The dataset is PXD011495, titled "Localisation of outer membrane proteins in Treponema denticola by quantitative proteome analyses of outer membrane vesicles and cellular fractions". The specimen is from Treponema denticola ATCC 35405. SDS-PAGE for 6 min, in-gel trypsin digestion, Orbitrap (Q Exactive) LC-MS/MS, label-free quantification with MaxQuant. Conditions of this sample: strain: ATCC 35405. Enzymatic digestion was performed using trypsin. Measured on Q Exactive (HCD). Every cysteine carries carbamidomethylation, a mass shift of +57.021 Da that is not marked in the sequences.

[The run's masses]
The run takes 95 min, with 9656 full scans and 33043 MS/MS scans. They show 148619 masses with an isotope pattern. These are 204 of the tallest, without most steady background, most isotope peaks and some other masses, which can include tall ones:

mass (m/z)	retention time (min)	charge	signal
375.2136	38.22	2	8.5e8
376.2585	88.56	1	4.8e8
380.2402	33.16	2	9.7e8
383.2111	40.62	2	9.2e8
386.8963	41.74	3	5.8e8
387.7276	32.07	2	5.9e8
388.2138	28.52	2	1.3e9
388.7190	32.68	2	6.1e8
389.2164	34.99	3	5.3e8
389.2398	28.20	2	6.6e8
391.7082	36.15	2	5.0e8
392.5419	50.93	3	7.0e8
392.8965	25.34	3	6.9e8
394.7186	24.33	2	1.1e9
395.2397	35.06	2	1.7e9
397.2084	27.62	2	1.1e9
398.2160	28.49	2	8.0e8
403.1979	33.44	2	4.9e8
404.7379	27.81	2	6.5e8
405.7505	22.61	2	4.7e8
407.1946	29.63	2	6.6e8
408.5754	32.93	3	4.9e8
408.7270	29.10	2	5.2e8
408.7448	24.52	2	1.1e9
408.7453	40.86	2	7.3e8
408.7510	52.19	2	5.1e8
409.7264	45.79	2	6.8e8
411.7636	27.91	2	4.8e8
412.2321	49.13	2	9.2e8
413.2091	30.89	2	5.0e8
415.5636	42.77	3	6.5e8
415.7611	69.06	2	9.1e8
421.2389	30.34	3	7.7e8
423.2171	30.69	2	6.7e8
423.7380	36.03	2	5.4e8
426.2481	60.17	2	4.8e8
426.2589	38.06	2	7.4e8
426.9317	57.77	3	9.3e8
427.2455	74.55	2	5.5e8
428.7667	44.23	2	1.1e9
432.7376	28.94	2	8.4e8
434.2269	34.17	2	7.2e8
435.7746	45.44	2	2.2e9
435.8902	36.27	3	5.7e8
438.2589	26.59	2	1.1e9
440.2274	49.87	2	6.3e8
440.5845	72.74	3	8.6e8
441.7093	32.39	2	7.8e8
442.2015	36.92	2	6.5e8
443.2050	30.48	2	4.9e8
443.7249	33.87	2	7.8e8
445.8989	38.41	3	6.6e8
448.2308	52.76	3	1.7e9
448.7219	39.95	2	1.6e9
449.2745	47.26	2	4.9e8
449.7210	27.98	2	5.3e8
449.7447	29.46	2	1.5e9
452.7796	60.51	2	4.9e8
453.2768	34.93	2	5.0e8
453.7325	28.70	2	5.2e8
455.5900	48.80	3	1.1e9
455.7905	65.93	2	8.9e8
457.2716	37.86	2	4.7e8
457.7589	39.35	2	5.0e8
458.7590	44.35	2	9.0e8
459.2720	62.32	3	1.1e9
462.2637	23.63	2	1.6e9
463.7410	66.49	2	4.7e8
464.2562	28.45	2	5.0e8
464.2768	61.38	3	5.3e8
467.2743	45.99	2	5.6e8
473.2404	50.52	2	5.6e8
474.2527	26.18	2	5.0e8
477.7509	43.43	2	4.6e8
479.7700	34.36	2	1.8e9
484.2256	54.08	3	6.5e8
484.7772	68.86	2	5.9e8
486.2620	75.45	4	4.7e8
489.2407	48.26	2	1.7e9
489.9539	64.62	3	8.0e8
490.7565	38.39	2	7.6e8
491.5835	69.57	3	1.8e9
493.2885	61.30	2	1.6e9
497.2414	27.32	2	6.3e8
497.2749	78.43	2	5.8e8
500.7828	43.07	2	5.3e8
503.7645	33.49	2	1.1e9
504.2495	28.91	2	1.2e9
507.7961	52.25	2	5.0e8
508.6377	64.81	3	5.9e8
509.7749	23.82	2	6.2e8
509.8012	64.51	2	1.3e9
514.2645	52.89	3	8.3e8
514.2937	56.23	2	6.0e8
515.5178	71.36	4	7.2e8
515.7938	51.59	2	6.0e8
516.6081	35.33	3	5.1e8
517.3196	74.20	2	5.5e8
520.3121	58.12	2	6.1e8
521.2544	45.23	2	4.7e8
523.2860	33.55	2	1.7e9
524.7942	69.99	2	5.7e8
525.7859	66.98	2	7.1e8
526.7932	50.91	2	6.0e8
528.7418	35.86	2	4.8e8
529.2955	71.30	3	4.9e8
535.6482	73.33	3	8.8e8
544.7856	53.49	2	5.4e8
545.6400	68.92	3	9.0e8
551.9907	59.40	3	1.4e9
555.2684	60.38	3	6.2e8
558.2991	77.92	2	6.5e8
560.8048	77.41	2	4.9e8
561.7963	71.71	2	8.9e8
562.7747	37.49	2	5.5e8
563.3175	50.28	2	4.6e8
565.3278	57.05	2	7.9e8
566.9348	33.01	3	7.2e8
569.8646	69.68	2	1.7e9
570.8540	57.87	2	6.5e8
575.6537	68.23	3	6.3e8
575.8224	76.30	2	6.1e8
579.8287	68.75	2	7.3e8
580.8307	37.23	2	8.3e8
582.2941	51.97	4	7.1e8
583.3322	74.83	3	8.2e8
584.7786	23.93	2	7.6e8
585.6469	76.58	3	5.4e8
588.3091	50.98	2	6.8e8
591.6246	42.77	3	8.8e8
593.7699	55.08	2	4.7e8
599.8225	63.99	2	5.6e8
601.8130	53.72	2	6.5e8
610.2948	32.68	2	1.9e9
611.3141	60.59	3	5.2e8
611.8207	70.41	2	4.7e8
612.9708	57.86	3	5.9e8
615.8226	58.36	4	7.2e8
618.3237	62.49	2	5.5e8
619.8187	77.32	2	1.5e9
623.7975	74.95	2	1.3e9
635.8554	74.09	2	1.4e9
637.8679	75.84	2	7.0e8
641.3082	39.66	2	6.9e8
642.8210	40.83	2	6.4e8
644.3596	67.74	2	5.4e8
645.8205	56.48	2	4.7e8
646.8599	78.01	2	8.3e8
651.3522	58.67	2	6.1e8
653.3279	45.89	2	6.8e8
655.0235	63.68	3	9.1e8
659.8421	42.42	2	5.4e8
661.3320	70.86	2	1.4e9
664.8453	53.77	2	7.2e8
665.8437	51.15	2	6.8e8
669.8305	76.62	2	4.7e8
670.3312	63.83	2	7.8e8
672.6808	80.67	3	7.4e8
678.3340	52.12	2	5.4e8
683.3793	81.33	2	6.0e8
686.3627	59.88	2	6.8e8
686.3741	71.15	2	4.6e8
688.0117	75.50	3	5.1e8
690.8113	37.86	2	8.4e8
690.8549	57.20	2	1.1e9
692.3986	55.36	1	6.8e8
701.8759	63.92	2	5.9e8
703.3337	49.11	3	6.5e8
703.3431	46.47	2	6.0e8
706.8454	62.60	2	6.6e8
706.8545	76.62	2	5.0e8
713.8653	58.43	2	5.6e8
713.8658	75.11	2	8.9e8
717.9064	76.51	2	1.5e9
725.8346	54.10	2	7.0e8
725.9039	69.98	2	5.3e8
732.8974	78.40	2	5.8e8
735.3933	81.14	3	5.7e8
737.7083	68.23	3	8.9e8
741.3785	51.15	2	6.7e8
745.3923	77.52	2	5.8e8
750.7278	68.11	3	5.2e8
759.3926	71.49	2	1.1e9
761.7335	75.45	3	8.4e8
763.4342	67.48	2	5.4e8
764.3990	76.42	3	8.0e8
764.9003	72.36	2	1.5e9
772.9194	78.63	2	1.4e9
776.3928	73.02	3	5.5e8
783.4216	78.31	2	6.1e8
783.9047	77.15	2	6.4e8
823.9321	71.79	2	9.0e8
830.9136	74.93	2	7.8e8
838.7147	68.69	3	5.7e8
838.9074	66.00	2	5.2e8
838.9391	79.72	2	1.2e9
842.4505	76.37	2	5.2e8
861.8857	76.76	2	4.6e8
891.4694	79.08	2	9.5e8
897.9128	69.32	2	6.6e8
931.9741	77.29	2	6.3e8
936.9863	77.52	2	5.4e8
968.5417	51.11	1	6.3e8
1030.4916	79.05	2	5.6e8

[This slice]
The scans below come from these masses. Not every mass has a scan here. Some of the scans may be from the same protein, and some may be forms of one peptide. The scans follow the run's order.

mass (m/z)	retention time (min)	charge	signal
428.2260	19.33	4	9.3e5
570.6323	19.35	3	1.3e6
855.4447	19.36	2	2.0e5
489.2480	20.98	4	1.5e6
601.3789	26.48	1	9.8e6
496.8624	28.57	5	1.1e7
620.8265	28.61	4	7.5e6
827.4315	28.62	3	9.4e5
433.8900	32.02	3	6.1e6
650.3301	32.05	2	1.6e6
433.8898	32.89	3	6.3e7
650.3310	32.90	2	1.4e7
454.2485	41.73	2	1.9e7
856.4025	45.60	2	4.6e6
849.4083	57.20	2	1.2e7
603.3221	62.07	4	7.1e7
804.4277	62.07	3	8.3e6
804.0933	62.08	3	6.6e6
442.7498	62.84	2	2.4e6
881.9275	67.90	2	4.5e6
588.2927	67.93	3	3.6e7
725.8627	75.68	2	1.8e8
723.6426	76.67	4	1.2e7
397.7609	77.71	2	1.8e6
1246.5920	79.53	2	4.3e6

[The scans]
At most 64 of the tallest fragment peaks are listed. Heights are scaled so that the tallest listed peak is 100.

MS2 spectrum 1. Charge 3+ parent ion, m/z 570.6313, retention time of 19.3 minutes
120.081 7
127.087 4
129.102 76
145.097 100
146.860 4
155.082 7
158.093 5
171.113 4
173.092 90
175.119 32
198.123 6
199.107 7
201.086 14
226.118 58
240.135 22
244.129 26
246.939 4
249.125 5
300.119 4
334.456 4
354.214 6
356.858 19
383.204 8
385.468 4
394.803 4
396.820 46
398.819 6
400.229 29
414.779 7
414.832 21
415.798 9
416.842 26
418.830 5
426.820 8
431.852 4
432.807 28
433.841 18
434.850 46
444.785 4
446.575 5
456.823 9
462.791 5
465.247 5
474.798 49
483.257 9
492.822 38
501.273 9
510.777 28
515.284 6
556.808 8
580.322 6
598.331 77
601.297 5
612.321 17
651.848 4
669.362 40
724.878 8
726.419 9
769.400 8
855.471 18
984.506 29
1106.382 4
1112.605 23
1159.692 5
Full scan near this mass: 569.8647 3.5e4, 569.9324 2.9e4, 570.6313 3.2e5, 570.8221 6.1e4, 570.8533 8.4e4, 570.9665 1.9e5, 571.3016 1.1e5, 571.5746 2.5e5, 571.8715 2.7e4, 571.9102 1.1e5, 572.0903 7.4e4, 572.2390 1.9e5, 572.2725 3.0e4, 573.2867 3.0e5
Possible sequences: {"TAAEPQKEEKPTPQR": "99%"}
Source protein: Protein-glutamate methylesterase/protein-glutamine glutaminase (cheB, P62646)
What each peak is: 175.119 y1, 400.229 y3, 501.273 y4, 598.331 y5, 726.419 y6, 855.471 y7, 984.506 y8, 1112.605 y9, 556.808 y9(2+), 669.362 y11(2+), 769.400 y13(2+), 173.092 b2, 244.129 b3, 158.093 y1-17, 383.204 y3-17, 580.322 y5-18, 612.321 y10-17(2+), 724.878 y12-18(2+), 155.082 b2-18, 226.118 b3-18, 145.097 a2, 171.113 int(PT-28), 199.107 int(PT), 201.086 int(AE), 354.214 int(PQK), 483.257 int(EPQK), 515.284 int(KEEK)

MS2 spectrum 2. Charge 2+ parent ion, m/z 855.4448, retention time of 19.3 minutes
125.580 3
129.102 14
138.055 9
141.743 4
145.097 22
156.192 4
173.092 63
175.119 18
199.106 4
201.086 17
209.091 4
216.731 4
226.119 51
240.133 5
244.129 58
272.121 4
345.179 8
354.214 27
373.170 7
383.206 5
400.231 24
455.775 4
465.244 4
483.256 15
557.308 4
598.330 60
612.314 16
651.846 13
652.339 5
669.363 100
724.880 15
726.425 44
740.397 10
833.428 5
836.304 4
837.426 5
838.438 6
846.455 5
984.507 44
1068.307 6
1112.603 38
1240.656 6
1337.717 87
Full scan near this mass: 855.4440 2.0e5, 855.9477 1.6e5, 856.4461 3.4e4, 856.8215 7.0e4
Same neutral mass as scan 1, in a different charge state and at about the same time. The peaks in common include that scan's b3, y1, y3, y5, y6, y8, y9 and y11(2+).
Possible sequences: {"TAAEPQKEEKPTPQR": "99%"}
Source protein: Protein-glutamate methylesterase/protein-glutamine glutaminase (cheB, P62646)
What each peak is: 175.119 y1, 400.231 y3, 598.330 y5, 726.425 y6, 984.507 y8, 1112.603 y9, 1240.656 y10, 1337.717 y11, 669.363 y11(2+), 173.092 b2, 244.129 b3, 373.170 b4, 383.206 y3-17, 838.438 y7-17, 612.314 y10-17(2+), 724.880 y12-18(2+), 226.119 b3-18, 145.097 a2, 345.179 a4, 199.106 int(PT), 201.086 int(AE), 354.214 int(PQK), 483.256 int(EPQK), 740.397 int(PQKEEK)

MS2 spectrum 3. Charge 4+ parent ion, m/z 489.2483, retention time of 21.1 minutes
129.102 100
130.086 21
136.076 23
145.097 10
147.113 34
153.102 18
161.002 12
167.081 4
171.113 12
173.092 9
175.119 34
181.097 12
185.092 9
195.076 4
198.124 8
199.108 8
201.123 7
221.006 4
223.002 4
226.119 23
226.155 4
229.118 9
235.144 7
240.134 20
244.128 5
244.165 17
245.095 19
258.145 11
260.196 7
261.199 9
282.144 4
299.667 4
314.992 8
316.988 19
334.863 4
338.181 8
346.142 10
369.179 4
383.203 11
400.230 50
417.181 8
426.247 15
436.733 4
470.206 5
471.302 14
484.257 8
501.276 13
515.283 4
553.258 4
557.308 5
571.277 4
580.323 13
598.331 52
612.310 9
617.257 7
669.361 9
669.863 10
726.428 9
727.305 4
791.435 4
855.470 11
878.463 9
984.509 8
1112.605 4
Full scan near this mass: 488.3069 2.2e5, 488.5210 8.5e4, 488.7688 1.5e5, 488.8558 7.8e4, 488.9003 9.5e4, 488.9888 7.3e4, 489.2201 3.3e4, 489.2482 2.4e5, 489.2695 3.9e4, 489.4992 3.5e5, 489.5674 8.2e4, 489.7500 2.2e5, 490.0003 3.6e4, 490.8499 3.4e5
Relative to scan 2, this peptide measures about 244.09 Da heavier. Shared peaks include scan 2's y1, y3, y5, y6, y8, y9 and y11(2+). Shifted by that mass: that scan's b2 to 417.181 (b4 here), b4 to 617.257 (b6 here).
Possible sequences: {"PM(+15.99)TAAEPQKEEKPTPQR": "98%"}
Source protein: Protein-glutamate methylesterase/protein-glutamine glutaminase (cheB, P62646)
What each peak is: 175.119 y1, 400.230 y3, 501.276 y4, 598.331 y5, 299.667 y5(2+), 726.428 y6, 855.470 y7, 984.509 y8, 1112.605 y9, 669.361 y11(2+), 245.095 b2, 346.142 b3, 417.181 b4, 617.257 b6, 383.203 y3-17, 484.257 y4-17, 580.323 y5-18, 181.097 b2-64, 282.144 b3-64, 470.206 b5-18, 553.258 b6-64, 226.119 int(TAA-18), 244.128 int(TAA), 369.179 int(AAEP), 515.283 int(KEEK), 669.863 y11(2+) iso1

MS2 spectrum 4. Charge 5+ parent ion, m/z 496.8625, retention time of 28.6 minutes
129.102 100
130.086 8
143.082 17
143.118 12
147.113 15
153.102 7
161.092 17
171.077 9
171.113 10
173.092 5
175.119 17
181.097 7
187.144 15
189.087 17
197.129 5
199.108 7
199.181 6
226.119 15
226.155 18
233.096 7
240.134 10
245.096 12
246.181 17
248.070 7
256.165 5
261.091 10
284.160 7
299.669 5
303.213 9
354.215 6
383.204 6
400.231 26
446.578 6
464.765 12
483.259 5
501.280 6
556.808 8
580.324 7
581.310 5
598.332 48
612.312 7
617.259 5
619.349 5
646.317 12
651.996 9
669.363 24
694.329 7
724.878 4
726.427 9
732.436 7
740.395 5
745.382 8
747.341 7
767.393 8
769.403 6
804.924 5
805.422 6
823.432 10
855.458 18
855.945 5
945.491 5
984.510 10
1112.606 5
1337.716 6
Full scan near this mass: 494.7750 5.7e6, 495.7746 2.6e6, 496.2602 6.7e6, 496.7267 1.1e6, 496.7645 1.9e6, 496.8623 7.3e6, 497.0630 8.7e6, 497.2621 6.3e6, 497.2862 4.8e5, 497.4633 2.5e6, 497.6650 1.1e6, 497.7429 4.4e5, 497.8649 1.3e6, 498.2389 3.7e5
Against scan 3, the neutral mass is about 526.31 Da heavier. Shared peaks include scan 3's y3, y4, y5, y5(2+), y6, y8, y9 and y11(2+).
Possible sequences: {"STIPKPM(+15.99)TAAEPQKEEKPTPQR": "99%"}
Source protein: Protein-glutamate methylesterase/protein-glutamine glutaminase (cheB, P62646)
What each peak is: 175.119 y1, 400.231 y3, 501.280 y4, 598.332 y5, 299.669 y5(2+), 726.427 y6, 984.510 y8, 1112.606 y9, 556.808 y9(2+), 1337.716 y11, 669.363 y11(2+), 446.578 y11(3+), 769.403 y13(2+), 804.924 y14(2+), 651.996 y17(3+), 189.087 b2, 383.204 y3-17, 580.324 y5-18, 581.310 y5-17, 724.878 y12-18(2+), 171.077 b2-18, 284.160 b3-18, 161.092 a2, 143.082 int(AA), 171.113 int(PT-28), 173.092 int(TA), 181.097 int(PT-18), 199.108 int(PT), 226.119 int(PQ), 226.155 int(PK), 245.096 int(PM(+15.99)), 354.215 int(PQK), 483.259 int(EPQK), 617.259 int(PM(+15.99)TAAE), 740.395 int(PQKEEK), 805.422 y14(2+) iso1

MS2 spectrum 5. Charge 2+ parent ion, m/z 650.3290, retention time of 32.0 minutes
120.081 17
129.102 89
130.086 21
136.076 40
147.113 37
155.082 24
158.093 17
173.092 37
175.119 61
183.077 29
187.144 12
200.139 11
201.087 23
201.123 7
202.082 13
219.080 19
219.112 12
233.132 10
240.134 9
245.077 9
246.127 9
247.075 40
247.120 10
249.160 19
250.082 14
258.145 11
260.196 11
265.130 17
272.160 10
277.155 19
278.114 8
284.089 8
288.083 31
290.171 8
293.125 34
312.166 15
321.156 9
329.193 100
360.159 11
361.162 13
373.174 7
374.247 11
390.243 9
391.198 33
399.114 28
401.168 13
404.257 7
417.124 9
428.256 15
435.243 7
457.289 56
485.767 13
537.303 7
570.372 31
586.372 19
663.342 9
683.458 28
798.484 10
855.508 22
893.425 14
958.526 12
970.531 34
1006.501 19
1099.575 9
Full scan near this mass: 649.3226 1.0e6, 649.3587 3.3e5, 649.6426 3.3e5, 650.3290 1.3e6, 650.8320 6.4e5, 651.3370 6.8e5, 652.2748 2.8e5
Possible sequences: {"EAEDGDLIKPGR": "99%"}
Source protein: Protein-glutamate methylesterase/protein-glutamine glutaminase (cheB, P62646)
What each peak is: 175.119 y1, 329.193 y3, 457.289 y4, 570.372 y5, 683.458 y6, 798.484 y7, 855.508 y8, 428.256 y8(2+), 970.531 y9, 485.767 y9(2+), 1099.575 y10, 201.087 b2, 158.093 y1-17, 312.166 y3-17, 183.077 b2-18, 173.092 a2, 288.083 int(DGD), 401.168 int(DGDL), 417.124 int(EDGD)

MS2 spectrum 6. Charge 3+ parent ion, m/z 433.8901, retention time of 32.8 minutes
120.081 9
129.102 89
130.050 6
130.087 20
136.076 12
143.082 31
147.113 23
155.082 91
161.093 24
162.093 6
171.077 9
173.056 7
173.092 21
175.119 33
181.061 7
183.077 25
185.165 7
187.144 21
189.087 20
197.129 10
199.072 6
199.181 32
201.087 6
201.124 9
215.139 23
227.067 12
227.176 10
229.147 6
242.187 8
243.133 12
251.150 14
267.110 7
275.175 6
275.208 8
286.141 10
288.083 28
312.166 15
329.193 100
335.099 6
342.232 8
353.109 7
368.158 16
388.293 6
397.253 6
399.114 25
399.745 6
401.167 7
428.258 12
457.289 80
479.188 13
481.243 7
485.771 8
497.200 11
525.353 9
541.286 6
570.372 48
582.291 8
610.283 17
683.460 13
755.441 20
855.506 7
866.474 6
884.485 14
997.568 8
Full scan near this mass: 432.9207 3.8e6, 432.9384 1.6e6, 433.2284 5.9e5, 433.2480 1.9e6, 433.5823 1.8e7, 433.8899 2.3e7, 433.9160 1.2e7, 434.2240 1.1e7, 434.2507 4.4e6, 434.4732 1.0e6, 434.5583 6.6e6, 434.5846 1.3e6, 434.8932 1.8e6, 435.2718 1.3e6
The same neutral mass as scan 5, at another charge. Recurring here: scan 5's y1, y3, y4, y5, y6, y8, y8(2+) and y9(2+).
Possible sequences: {"EAEDGDLIKPGR": "99%"}
Source protein: Protein-glutamate methylesterase/protein-glutamine glutaminase (cheB, P62646)
What each peak is: 175.119 y1, 329.193 y3, 457.289 y4, 229.147 y4(2+), 570.372 y5, 683.460 y6, 342.232 y6(2+), 399.745 y7(2+), 855.506 y8, 428.258 y8(2+), 485.771 y9(2+), 201.087 b2, 312.166 y3-17, 541.286 y10-18(2+), 183.077 b2-18, 173.092 a2, 286.141 int(GDL), 288.083 int(DGD), 401.167 int(DGDL)

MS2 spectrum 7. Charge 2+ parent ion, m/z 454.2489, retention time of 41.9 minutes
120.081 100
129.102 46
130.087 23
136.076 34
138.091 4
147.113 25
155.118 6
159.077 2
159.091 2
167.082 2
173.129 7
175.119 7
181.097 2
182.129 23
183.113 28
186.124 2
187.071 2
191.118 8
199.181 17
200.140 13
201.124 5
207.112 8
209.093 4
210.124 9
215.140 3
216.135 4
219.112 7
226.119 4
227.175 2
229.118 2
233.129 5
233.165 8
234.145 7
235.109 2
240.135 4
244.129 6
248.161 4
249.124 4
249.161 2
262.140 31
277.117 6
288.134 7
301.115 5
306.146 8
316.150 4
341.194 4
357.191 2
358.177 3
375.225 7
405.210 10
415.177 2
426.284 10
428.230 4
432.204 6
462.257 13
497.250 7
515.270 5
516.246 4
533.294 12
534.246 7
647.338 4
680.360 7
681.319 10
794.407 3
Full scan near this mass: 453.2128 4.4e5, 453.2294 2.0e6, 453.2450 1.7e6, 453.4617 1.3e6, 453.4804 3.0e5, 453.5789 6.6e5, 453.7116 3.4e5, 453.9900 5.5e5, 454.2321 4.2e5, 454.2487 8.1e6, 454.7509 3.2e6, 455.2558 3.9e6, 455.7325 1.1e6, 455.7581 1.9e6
Possible sequences: {"QVFASIDK": "98%"}
Source protein: Protein-glutamate methylesterase/protein-glutamine glutaminase (cheB, P62646)
What each peak is: 147.113 y1, 262.140 y2, 375.225 y3, 462.257 y4, 533.294 y5, 680.360 y6, 129.102 y1-18, 130.087 y1-17, 244.129 y2-18, 210.124 b2-18, 357.191 b3-18, 358.177 b3-17, 428.230 b4-18, 516.246 b5-17, 200.140 a2, 159.077 int(AS), 173.129 int(SI-28), 183.113 int(SI-18), 191.118 int(FA-28), 201.124 int(SI), 219.112 int(FA), 229.118 int(ID), 288.134 int(FAS-18), 306.146 int(FAS), 316.150 int(SID), 120.081 Imm-F

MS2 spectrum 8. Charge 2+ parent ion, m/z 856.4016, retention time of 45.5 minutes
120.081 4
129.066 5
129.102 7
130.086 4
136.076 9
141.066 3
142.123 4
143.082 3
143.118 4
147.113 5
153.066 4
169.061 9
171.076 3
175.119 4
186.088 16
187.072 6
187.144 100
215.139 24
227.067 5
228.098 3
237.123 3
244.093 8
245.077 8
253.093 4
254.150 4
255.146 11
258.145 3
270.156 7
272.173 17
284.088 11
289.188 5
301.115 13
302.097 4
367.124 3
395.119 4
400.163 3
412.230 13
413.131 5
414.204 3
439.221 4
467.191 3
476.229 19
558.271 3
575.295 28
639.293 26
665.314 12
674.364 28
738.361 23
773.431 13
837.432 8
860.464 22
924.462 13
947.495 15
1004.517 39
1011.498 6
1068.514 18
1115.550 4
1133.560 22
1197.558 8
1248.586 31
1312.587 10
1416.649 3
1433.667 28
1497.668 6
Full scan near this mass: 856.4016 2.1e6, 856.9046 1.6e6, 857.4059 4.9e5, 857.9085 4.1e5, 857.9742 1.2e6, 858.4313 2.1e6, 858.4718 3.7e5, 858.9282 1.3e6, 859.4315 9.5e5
Possible sequences: {"TIGQDEGSSVVYGM(+15.99)PR": "99%"}
Source protein: Protein-glutamate methylesterase/protein-glutamine glutaminase (cheB, P62646)
What each peak is: 175.119 y1, 272.173 y2, 476.229 y4, 639.293 y5, 738.361 y6, 837.432 y7, 924.462 y8, 1011.498 y9, 1068.514 y10, 1197.558 y11, 1312.587 y12, 1497.668 y14, 215.139 b2, 255.146 y2-17, 412.230 y4-64, 575.295 y5-64, 674.364 y6-64, 773.431 y7-64, 860.464 y8-64, 947.495 y9-64, 1004.517 y10-64, 1133.560 y11-64, 1248.586 y12-64, 1433.667 y14-64, 254.150 b3-18, 187.144 a2, 169.061 int(EG-18), 186.088 int(GQ), 187.072 int(EG), 227.067 int(DE-18), 244.093 int(QD), 245.077 int(DE), 284.088 int(DEG-18), 301.115 int(GQD), 302.097 int(DEG), 136.076 Imm-Y

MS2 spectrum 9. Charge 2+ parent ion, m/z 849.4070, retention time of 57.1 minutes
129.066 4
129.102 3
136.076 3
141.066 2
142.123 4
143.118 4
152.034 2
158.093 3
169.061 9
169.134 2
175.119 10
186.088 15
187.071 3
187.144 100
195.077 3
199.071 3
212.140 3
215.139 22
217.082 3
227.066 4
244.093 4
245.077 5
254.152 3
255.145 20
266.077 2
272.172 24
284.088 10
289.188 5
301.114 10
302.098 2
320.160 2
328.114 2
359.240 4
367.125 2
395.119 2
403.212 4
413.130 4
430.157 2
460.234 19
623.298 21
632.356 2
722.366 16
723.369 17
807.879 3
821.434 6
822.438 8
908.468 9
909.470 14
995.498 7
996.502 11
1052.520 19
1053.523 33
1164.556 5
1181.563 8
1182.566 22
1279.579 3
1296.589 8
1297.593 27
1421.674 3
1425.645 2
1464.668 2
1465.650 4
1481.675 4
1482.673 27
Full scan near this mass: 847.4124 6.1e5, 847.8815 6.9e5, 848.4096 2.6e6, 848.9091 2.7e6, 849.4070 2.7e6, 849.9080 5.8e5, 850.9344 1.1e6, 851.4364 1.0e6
Possible sequences: {"TIGQDEGSSVVYGMPR at M+2": "99%"}
Source protein: Protein-glutamate methylesterase/protein-glutamine glutaminase (cheB, P62646)
What each peak is: 175.119 y1, 272.172 y2, 403.212 y3, 460.234 y4, 623.298 y5, 722.366 y6, 821.434 y7, 908.468 y8, 995.498 y9, 1052.520 y10, 1181.563 y11, 1296.589 y12, 1481.675 y14, 215.139 b2, 158.093 y1-17, 255.145 y2-17, 254.152 b3-18, 187.144 a2, 169.061 int(EG-18), 186.088 int(GQ), 187.071 int(EG), 217.082 int(DE-28), 227.066 int(DE-18), 244.093 int(QD), 245.077 int(DE), 284.088 int(DEG-18), 301.114 int(GQD), 302.098 int(DEG), 320.160 int(VYG), 430.157 int(GQDE), 136.076 Imm-Y, 723.369 y6 iso1, 822.438 y7 iso1, 909.470 y8 iso1, 996.502 y9 iso1, 1053.523 y10 iso1, 1182.566 y11 iso1, 1297.593 y12 iso1, 1482.673 y14 iso1

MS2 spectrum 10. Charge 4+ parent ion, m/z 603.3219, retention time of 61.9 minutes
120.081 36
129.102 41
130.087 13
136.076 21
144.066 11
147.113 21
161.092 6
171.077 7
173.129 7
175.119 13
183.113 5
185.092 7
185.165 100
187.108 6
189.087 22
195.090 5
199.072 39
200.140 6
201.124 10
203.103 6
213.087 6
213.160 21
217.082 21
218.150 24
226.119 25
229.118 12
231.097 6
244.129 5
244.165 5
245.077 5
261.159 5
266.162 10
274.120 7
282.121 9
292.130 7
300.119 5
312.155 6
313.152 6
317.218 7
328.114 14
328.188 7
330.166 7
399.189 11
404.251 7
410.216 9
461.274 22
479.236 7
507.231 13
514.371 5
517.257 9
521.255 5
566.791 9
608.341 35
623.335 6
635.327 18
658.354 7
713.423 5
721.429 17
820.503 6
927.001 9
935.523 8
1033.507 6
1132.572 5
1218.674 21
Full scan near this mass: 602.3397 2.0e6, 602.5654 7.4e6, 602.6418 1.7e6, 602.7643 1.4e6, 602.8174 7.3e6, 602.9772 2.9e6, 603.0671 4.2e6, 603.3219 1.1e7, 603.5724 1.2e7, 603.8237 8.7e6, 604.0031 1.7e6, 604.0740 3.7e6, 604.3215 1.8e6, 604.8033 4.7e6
Possible sequences: {"VIDTEPQSGHKPSVDVLFGSVAK": "99%"}
Source protein: Protein-glutamate methylesterase/protein-glutamine glutaminase (cheB, P62646)
What each peak is: 147.113 y1, 218.150 y2, 317.218 y3, 404.251 y4, 461.274 y5, 608.341 y6, 721.429 y7, 935.523 y9, 1218.674 y12, 927.001 y18(2+), 213.160 b2, 328.188 b3, 129.102 y1-18, 130.087 y1-17, 200.140 y2-18, 201.124 y2-17, 185.165 a2, 185.092 int(PS), 187.108 int(SV), 189.087 int(DT-28), 195.090 int(GH), 199.072 int(DT-18), 203.103 int(TE-28), 213.087 int(TE-18), 217.082 int(DT), 226.119 int(PQ), 229.118 int(ID), 231.097 int(TE), 244.129 int(GSV), 261.159 int(LF), 266.162 int(HK), 274.120 int(FGS-18), 282.121 int(SGH), 292.130 int(FGS), 312.155 int(IDT-18), 313.152 int(PQS), 330.166 int(IDT), 399.189 int(PSVD), 410.216 int(SGHK), 507.231 int(PQSGH), 635.327 int(PQSGHK), 120.081 Imm-F

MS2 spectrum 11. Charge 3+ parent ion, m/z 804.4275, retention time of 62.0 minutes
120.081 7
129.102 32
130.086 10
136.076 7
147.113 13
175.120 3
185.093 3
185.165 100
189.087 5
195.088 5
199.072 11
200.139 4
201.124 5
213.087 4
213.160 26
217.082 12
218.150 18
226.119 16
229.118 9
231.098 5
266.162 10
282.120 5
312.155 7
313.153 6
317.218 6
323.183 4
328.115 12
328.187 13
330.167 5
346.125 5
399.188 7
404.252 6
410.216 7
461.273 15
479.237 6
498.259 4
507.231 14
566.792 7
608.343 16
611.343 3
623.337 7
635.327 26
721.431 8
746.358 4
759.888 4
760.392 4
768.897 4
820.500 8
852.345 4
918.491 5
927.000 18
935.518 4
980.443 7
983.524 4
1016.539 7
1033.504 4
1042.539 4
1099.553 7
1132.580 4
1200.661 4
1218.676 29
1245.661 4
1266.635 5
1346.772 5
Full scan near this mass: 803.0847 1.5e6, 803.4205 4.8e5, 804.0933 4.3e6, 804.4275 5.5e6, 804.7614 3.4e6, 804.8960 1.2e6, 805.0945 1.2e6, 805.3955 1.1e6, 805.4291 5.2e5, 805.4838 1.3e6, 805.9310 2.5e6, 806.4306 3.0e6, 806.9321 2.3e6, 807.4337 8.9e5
Possible sequences: {"VIDTEPQSGHKPSVDVLFGSVAK at M+1": "99%"}
Source protein: Protein-glutamate methylesterase/protein-glutamine glutaminase (cheB, P62646)
What each peak is: 147.113 y1, 218.150 y2, 317.218 y3, 404.252 y4, 461.273 y5, 608.343 y6, 721.431 y7, 820.500 y8, 935.518 y9, 1218.676 y12, 1346.772 y13, 927.000 y18(2+), 1099.553 y21(2+), 213.160 b2, 328.187 b3, 1132.580 b22(2+), 129.102 y1-18, 130.086 y1-17, 200.139 y2-18, 201.124 y2-17, 918.491 y9-17, 1200.661 y12-18, 185.165 a2, 185.093 int(PS), 189.087 int(DT-28), 195.088 int(GH), 199.072 int(DT-18), 213.087 int(TE-18), 217.082 int(DT), 226.119 int(PQ), 229.118 int(ID), 231.098 int(TE), 266.162 int(HK), 282.120 int(SGH), 312.155 int(IDT-18), 313.153 int(PQS), 323.183 int(GHK), 328.115 int(DTE-18), 330.167 int(IDT), 346.125 int(DTE), 399.188 int(PSVD), 410.216 int(SGHK), 498.259 int(PSVDV), 507.231 int(PQSGH), 611.343 int(PSVDVL), 635.327 int(PQSGHK), 120.081 Imm-F

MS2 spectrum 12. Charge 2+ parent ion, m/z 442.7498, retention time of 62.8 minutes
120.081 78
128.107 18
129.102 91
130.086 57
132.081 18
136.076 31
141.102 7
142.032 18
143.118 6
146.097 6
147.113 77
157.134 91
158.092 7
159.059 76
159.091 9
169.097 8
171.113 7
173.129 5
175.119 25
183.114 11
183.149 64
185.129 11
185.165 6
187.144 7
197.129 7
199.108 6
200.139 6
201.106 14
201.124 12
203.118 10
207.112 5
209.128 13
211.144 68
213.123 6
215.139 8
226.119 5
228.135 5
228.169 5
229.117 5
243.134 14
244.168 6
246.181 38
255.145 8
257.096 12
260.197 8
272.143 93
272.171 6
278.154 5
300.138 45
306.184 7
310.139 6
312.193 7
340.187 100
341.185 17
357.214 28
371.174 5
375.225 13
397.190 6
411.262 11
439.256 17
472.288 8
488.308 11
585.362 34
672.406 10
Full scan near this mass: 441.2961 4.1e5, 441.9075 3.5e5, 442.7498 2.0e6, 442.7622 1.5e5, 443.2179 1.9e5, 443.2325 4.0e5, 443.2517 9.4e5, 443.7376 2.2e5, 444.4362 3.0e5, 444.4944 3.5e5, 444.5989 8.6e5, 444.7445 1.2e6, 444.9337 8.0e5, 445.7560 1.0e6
Possible sequences: {"(+26.02)-ICPLEVK": "90%"}
Source protein: Protein-glutamate methylesterase/protein-glutamine glutaminase (cheB, P62646)
What each peak is: 147.113 y1, 246.181 y2, 375.225 y3, 488.308 y4, 585.362 y5, 300.138 b2, 397.190 b3, 129.102 y1-18, 130.086 y1-17, 228.169 y2-18, 357.214 y3-18, 272.143 a2, 340.187 int(PLE), 371.174 int(CPL), 439.256 int(PLEV)

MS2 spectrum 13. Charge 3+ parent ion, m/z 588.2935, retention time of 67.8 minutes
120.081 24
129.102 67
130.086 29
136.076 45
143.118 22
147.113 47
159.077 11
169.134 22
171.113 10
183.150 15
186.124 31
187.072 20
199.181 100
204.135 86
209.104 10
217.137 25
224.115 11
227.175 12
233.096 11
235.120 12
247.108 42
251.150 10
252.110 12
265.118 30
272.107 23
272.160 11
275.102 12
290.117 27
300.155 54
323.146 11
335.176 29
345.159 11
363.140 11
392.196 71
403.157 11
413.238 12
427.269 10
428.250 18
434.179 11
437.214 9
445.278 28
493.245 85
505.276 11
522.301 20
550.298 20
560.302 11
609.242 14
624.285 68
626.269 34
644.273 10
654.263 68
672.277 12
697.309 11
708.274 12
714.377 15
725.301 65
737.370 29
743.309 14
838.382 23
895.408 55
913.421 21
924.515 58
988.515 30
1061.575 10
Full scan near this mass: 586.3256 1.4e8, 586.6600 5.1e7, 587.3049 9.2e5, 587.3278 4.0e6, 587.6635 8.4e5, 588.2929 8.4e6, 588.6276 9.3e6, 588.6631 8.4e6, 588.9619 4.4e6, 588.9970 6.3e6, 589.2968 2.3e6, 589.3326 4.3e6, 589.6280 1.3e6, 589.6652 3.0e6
Possible sequences: {"EYQNHALGIIMTGMGK": "99%"}
Source protein: Protein-glutamate methylesterase/protein-glutamine glutaminase (cheB, P62646)
What each peak is: 147.113 y1, 204.135 y2, 335.176 y3, 392.196 y4, 493.245 y5, 624.285 y6, 737.370 y7, 672.277 b5, 743.309 b6, 913.421 b8, 129.102 y1-18, 130.086 y1-17, 186.124 y2-18, 275.102 b2-18, 654.263 b5-18, 725.301 b6-18, 838.382 b7-18, 895.408 b8-18, 265.118 a2, 143.118 int(LG-28), 159.077 int(TG), 171.113 int(LG), 199.181 int(II-28), 209.104 int(HA), 224.115 int(NH-28), 227.175 int(II), 233.096 int(MT), 252.110 int(NH), 272.107 int(MTG-18), 290.117 int(MTG), 323.146 int(NHA), 136.076 Imm-Y

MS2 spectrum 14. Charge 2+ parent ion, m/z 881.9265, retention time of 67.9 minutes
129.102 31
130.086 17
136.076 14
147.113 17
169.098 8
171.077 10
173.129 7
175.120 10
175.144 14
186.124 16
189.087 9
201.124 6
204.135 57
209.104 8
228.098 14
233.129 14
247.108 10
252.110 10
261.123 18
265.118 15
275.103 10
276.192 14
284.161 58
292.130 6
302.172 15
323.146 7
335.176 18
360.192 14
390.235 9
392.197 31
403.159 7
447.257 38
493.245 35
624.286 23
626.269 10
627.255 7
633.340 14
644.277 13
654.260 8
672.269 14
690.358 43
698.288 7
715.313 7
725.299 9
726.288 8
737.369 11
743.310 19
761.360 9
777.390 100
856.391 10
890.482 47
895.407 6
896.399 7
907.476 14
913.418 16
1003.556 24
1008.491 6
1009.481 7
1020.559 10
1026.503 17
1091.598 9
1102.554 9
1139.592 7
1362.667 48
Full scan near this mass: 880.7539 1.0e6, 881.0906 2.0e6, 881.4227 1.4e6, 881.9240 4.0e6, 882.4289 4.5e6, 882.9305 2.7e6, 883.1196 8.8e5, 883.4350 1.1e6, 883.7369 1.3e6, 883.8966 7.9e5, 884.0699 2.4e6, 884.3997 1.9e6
The same neutral mass as scan 13, in a different charge state and at about the same time. Recurring here: scan 13's b8, y1, y2, y3, y4, y5, y6 and y7.
Possible sequences: {"EYQNHALGIIMTGMGK": "90%"}
Source protein: Protein-glutamate methylesterase/protein-glutamine glutaminase (cheB, P62646)
What each peak is: 147.113 y1, 204.135 y2, 335.176 y3, 392.197 y4, 493.245 y5, 624.286 y6, 737.369 y7, 907.476 y9, 1020.559 y10, 1091.598 y11, 672.269 b5, 743.310 b6, 856.391 b7, 913.418 b8, 1026.503 b9, 1139.592 b10, 129.102 y1-18, 130.086 y1-17, 186.124 y2-18, 275.103 b2-18, 403.159 b3-18, 654.260 b5-18, 725.299 b6-18, 726.288 b6-17, 895.407 b8-18, 896.399 b8-17, 1008.491 b9-18, 1009.481 b9-17, 265.118 a2, 644.277 a5, 715.313 a6, 323.146 int(NHA), 136.076 Imm-Y

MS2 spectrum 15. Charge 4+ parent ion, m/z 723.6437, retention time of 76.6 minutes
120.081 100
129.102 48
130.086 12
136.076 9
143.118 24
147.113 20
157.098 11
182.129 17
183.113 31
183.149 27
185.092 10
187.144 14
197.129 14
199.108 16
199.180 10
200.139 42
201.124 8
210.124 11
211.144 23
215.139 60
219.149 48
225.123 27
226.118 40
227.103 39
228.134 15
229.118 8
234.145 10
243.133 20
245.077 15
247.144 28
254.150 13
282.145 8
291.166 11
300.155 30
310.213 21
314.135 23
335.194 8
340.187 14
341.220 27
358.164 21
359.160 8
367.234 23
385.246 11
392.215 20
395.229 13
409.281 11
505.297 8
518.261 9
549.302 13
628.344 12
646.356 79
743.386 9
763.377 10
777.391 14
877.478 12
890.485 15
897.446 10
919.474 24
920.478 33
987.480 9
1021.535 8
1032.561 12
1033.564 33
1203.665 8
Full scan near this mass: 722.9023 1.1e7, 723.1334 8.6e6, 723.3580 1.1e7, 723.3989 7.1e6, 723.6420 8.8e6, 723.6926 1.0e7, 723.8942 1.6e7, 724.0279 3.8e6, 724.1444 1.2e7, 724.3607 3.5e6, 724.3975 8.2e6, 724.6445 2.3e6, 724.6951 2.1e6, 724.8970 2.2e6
Possible sequences: {"QVFASIDKDLPQPIVVVQHMPPGFTK": "60%"}
Source protein: Protein-glutamate methylesterase/protein-glutamine glutaminase (cheB, P62646), if the peptide is right
What each peak is: 147.113 y1, 395.229 y3, 549.302 y5, 777.391 y7, 228.134 b2, 646.356 b6, 129.102 y1-18, 130.086 y1-17, 210.124 b2-18, 628.344 b6-18, 987.480 b9-17, 200.139 a2, 310.213 int(PIV), 409.281 int(PIVV), 120.081 Imm-F

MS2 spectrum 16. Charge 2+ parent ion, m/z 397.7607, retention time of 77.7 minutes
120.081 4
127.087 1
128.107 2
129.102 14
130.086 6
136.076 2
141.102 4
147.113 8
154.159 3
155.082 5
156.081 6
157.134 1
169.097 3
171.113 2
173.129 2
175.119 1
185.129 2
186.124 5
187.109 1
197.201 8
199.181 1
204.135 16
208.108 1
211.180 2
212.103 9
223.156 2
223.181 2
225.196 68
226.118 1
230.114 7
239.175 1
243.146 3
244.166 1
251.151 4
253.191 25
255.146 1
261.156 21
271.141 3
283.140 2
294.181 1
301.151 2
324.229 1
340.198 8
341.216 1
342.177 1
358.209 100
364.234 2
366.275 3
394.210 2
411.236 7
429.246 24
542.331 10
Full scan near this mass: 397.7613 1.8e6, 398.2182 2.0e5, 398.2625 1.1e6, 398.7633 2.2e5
Possible sequences: {"(+26.02)-ILIAPGGK": "90%"}
Source protein: Protein-glutamate methylesterase/protein-glutamine glutaminase (cheB, P62646)
What each peak is: 147.113 y1, 204.135 y2, 261.156 y3, 358.209 y4, 429.246 y5, 542.331 y6, 253.191 b2, 366.275 b3, 129.102 y1-18, 130.086 y1-17, 186.124 y2-18, 187.109 y2-17, 243.146 y3-18, 340.198 y4-18, 225.196 a2, 127.087 int(PG-28), 141.102 int(AP-28), 155.082 int(PG), 157.134 int(IA-28), 169.097 int(AP), 185.129 int(IA), 212.103 int(PGG), 226.118 int(APG), 283.140 int(APGG)

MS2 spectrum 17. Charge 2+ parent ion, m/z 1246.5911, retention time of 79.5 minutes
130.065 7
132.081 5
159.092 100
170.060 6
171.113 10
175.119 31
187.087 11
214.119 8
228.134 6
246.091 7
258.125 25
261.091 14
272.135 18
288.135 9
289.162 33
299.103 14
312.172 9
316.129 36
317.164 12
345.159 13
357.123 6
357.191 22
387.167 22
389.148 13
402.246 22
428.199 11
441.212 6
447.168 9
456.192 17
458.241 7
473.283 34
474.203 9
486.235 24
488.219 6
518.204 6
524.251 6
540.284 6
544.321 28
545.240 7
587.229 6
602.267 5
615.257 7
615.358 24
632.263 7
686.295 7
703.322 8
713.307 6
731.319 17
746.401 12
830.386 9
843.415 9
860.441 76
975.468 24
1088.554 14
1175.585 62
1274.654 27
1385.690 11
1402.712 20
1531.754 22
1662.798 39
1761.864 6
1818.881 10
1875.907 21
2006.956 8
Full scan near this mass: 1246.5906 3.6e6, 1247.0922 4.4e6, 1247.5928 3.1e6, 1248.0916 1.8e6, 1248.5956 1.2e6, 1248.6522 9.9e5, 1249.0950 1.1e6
Possible sequences: {"VAWEMGGVMEQVSLDNMAAAINR": "99%"}
Source protein: Protein-glutamate methylesterase/protein-glutamine glutaminase (cheB, P62646)
What each peak is: 175.119 y1, 289.162 y2, 402.246 y3, 473.283 y4, 544.321 y5, 615.358 y6, 746.401 y7, 860.441 y8, 975.468 y9, 1088.554 y10, 1175.585 y11, 1274.654 y12, 1402.712 y13, 1531.754 y14, 1662.798 y15, 1761.864 y16, 1818.881 y17, 1875.907 y18, 2006.956 y19, 171.113 b2, 357.191 b3, 486.235 b4, 731.319 b7, 830.386 b8, 272.135 y2-17, 843.415 y8-17, 1385.690 y13-17, 713.307 b7-18, 458.241 a4, 703.322 a7, 214.119 int(GGV), 228.134 int(QV), 246.091 int(NM), 258.125 int(AW), 261.091 int(EM), 288.135 int(GVM), 316.129 int(WE), 345.159 int(MGGV), 387.167 int(AWE), 389.148 int(MEQ), 447.168 int(WEM), 474.203 int(LDNM), 488.219 int(VMEQ), 518.204 int(AWEM), 159.092 Imm-W

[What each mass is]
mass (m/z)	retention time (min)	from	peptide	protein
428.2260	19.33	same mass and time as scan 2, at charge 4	TAAEPQKEEKPTPQR	cheB
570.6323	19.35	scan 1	TAAEPQKEEKPTPQR	cheB
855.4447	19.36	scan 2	TAAEPQKEEKPTPQR	cheB
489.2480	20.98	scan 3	PM(+15.99)TAAEPQKEEKPTPQR	cheB
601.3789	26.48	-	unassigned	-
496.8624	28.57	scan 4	STIPKPM(+15.99)TAAEPQKEEKPTPQR	cheB
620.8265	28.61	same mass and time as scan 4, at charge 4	STIPKPM(+15.99)TAAEPQKEEKPTPQR	cheB
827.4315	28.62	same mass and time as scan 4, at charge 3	STIPKPM(+15.99)TAAEPQKEEKPTPQR	cheB
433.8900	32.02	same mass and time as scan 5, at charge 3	EAEDGDLIKPGR	cheB
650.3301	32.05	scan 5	EAEDGDLIKPGR	cheB
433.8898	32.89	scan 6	EAEDGDLIKPGR	cheB
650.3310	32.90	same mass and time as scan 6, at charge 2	EAEDGDLIKPGR	cheB
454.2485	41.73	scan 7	QVFASIDK	cheB
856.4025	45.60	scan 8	TIGQDEGSSVVYGM(+15.99)PR	cheB
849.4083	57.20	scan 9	TIGQDEGSSVVYGMPR at M+2	cheB
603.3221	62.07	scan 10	VIDTEPQSGHKPSVDVLFGSVAK	cheB
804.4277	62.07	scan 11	VIDTEPQSGHKPSVDVLFGSVAK at M+1	cheB
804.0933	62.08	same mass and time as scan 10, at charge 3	VIDTEPQSGHKPSVDVLFGSVAK	cheB
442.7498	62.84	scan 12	(+26.02)-ICPLEVK	cheB
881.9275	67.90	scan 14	EYQNHALGIIMTGMGK	cheB
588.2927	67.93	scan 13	EYQNHALGIIMTGMGK	cheB
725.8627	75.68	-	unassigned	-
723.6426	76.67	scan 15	QVFASIDKDLPQPIVVVQHMPPGFTK (uncertain)	cheB, if the peptide is right
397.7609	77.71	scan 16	(+26.02)-ILIAPGGK	cheB
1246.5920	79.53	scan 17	VAWEMGGVMEQVSLDNMAAAINR	cheB

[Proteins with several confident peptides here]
- Scans 1, 2, 3, 4, 5, 6, 7, 8, 9, 10, 11, 12, 13, 14, 16 and 17: 11 peptides of Protein-glutamate methylesterase/protein-glutamine glutaminase (cheB, P62646). These scans cover residues 156-177, 199-206, 233-259, 274-312 and 328-366 of its 372 residues. Scan 15 may belong here too.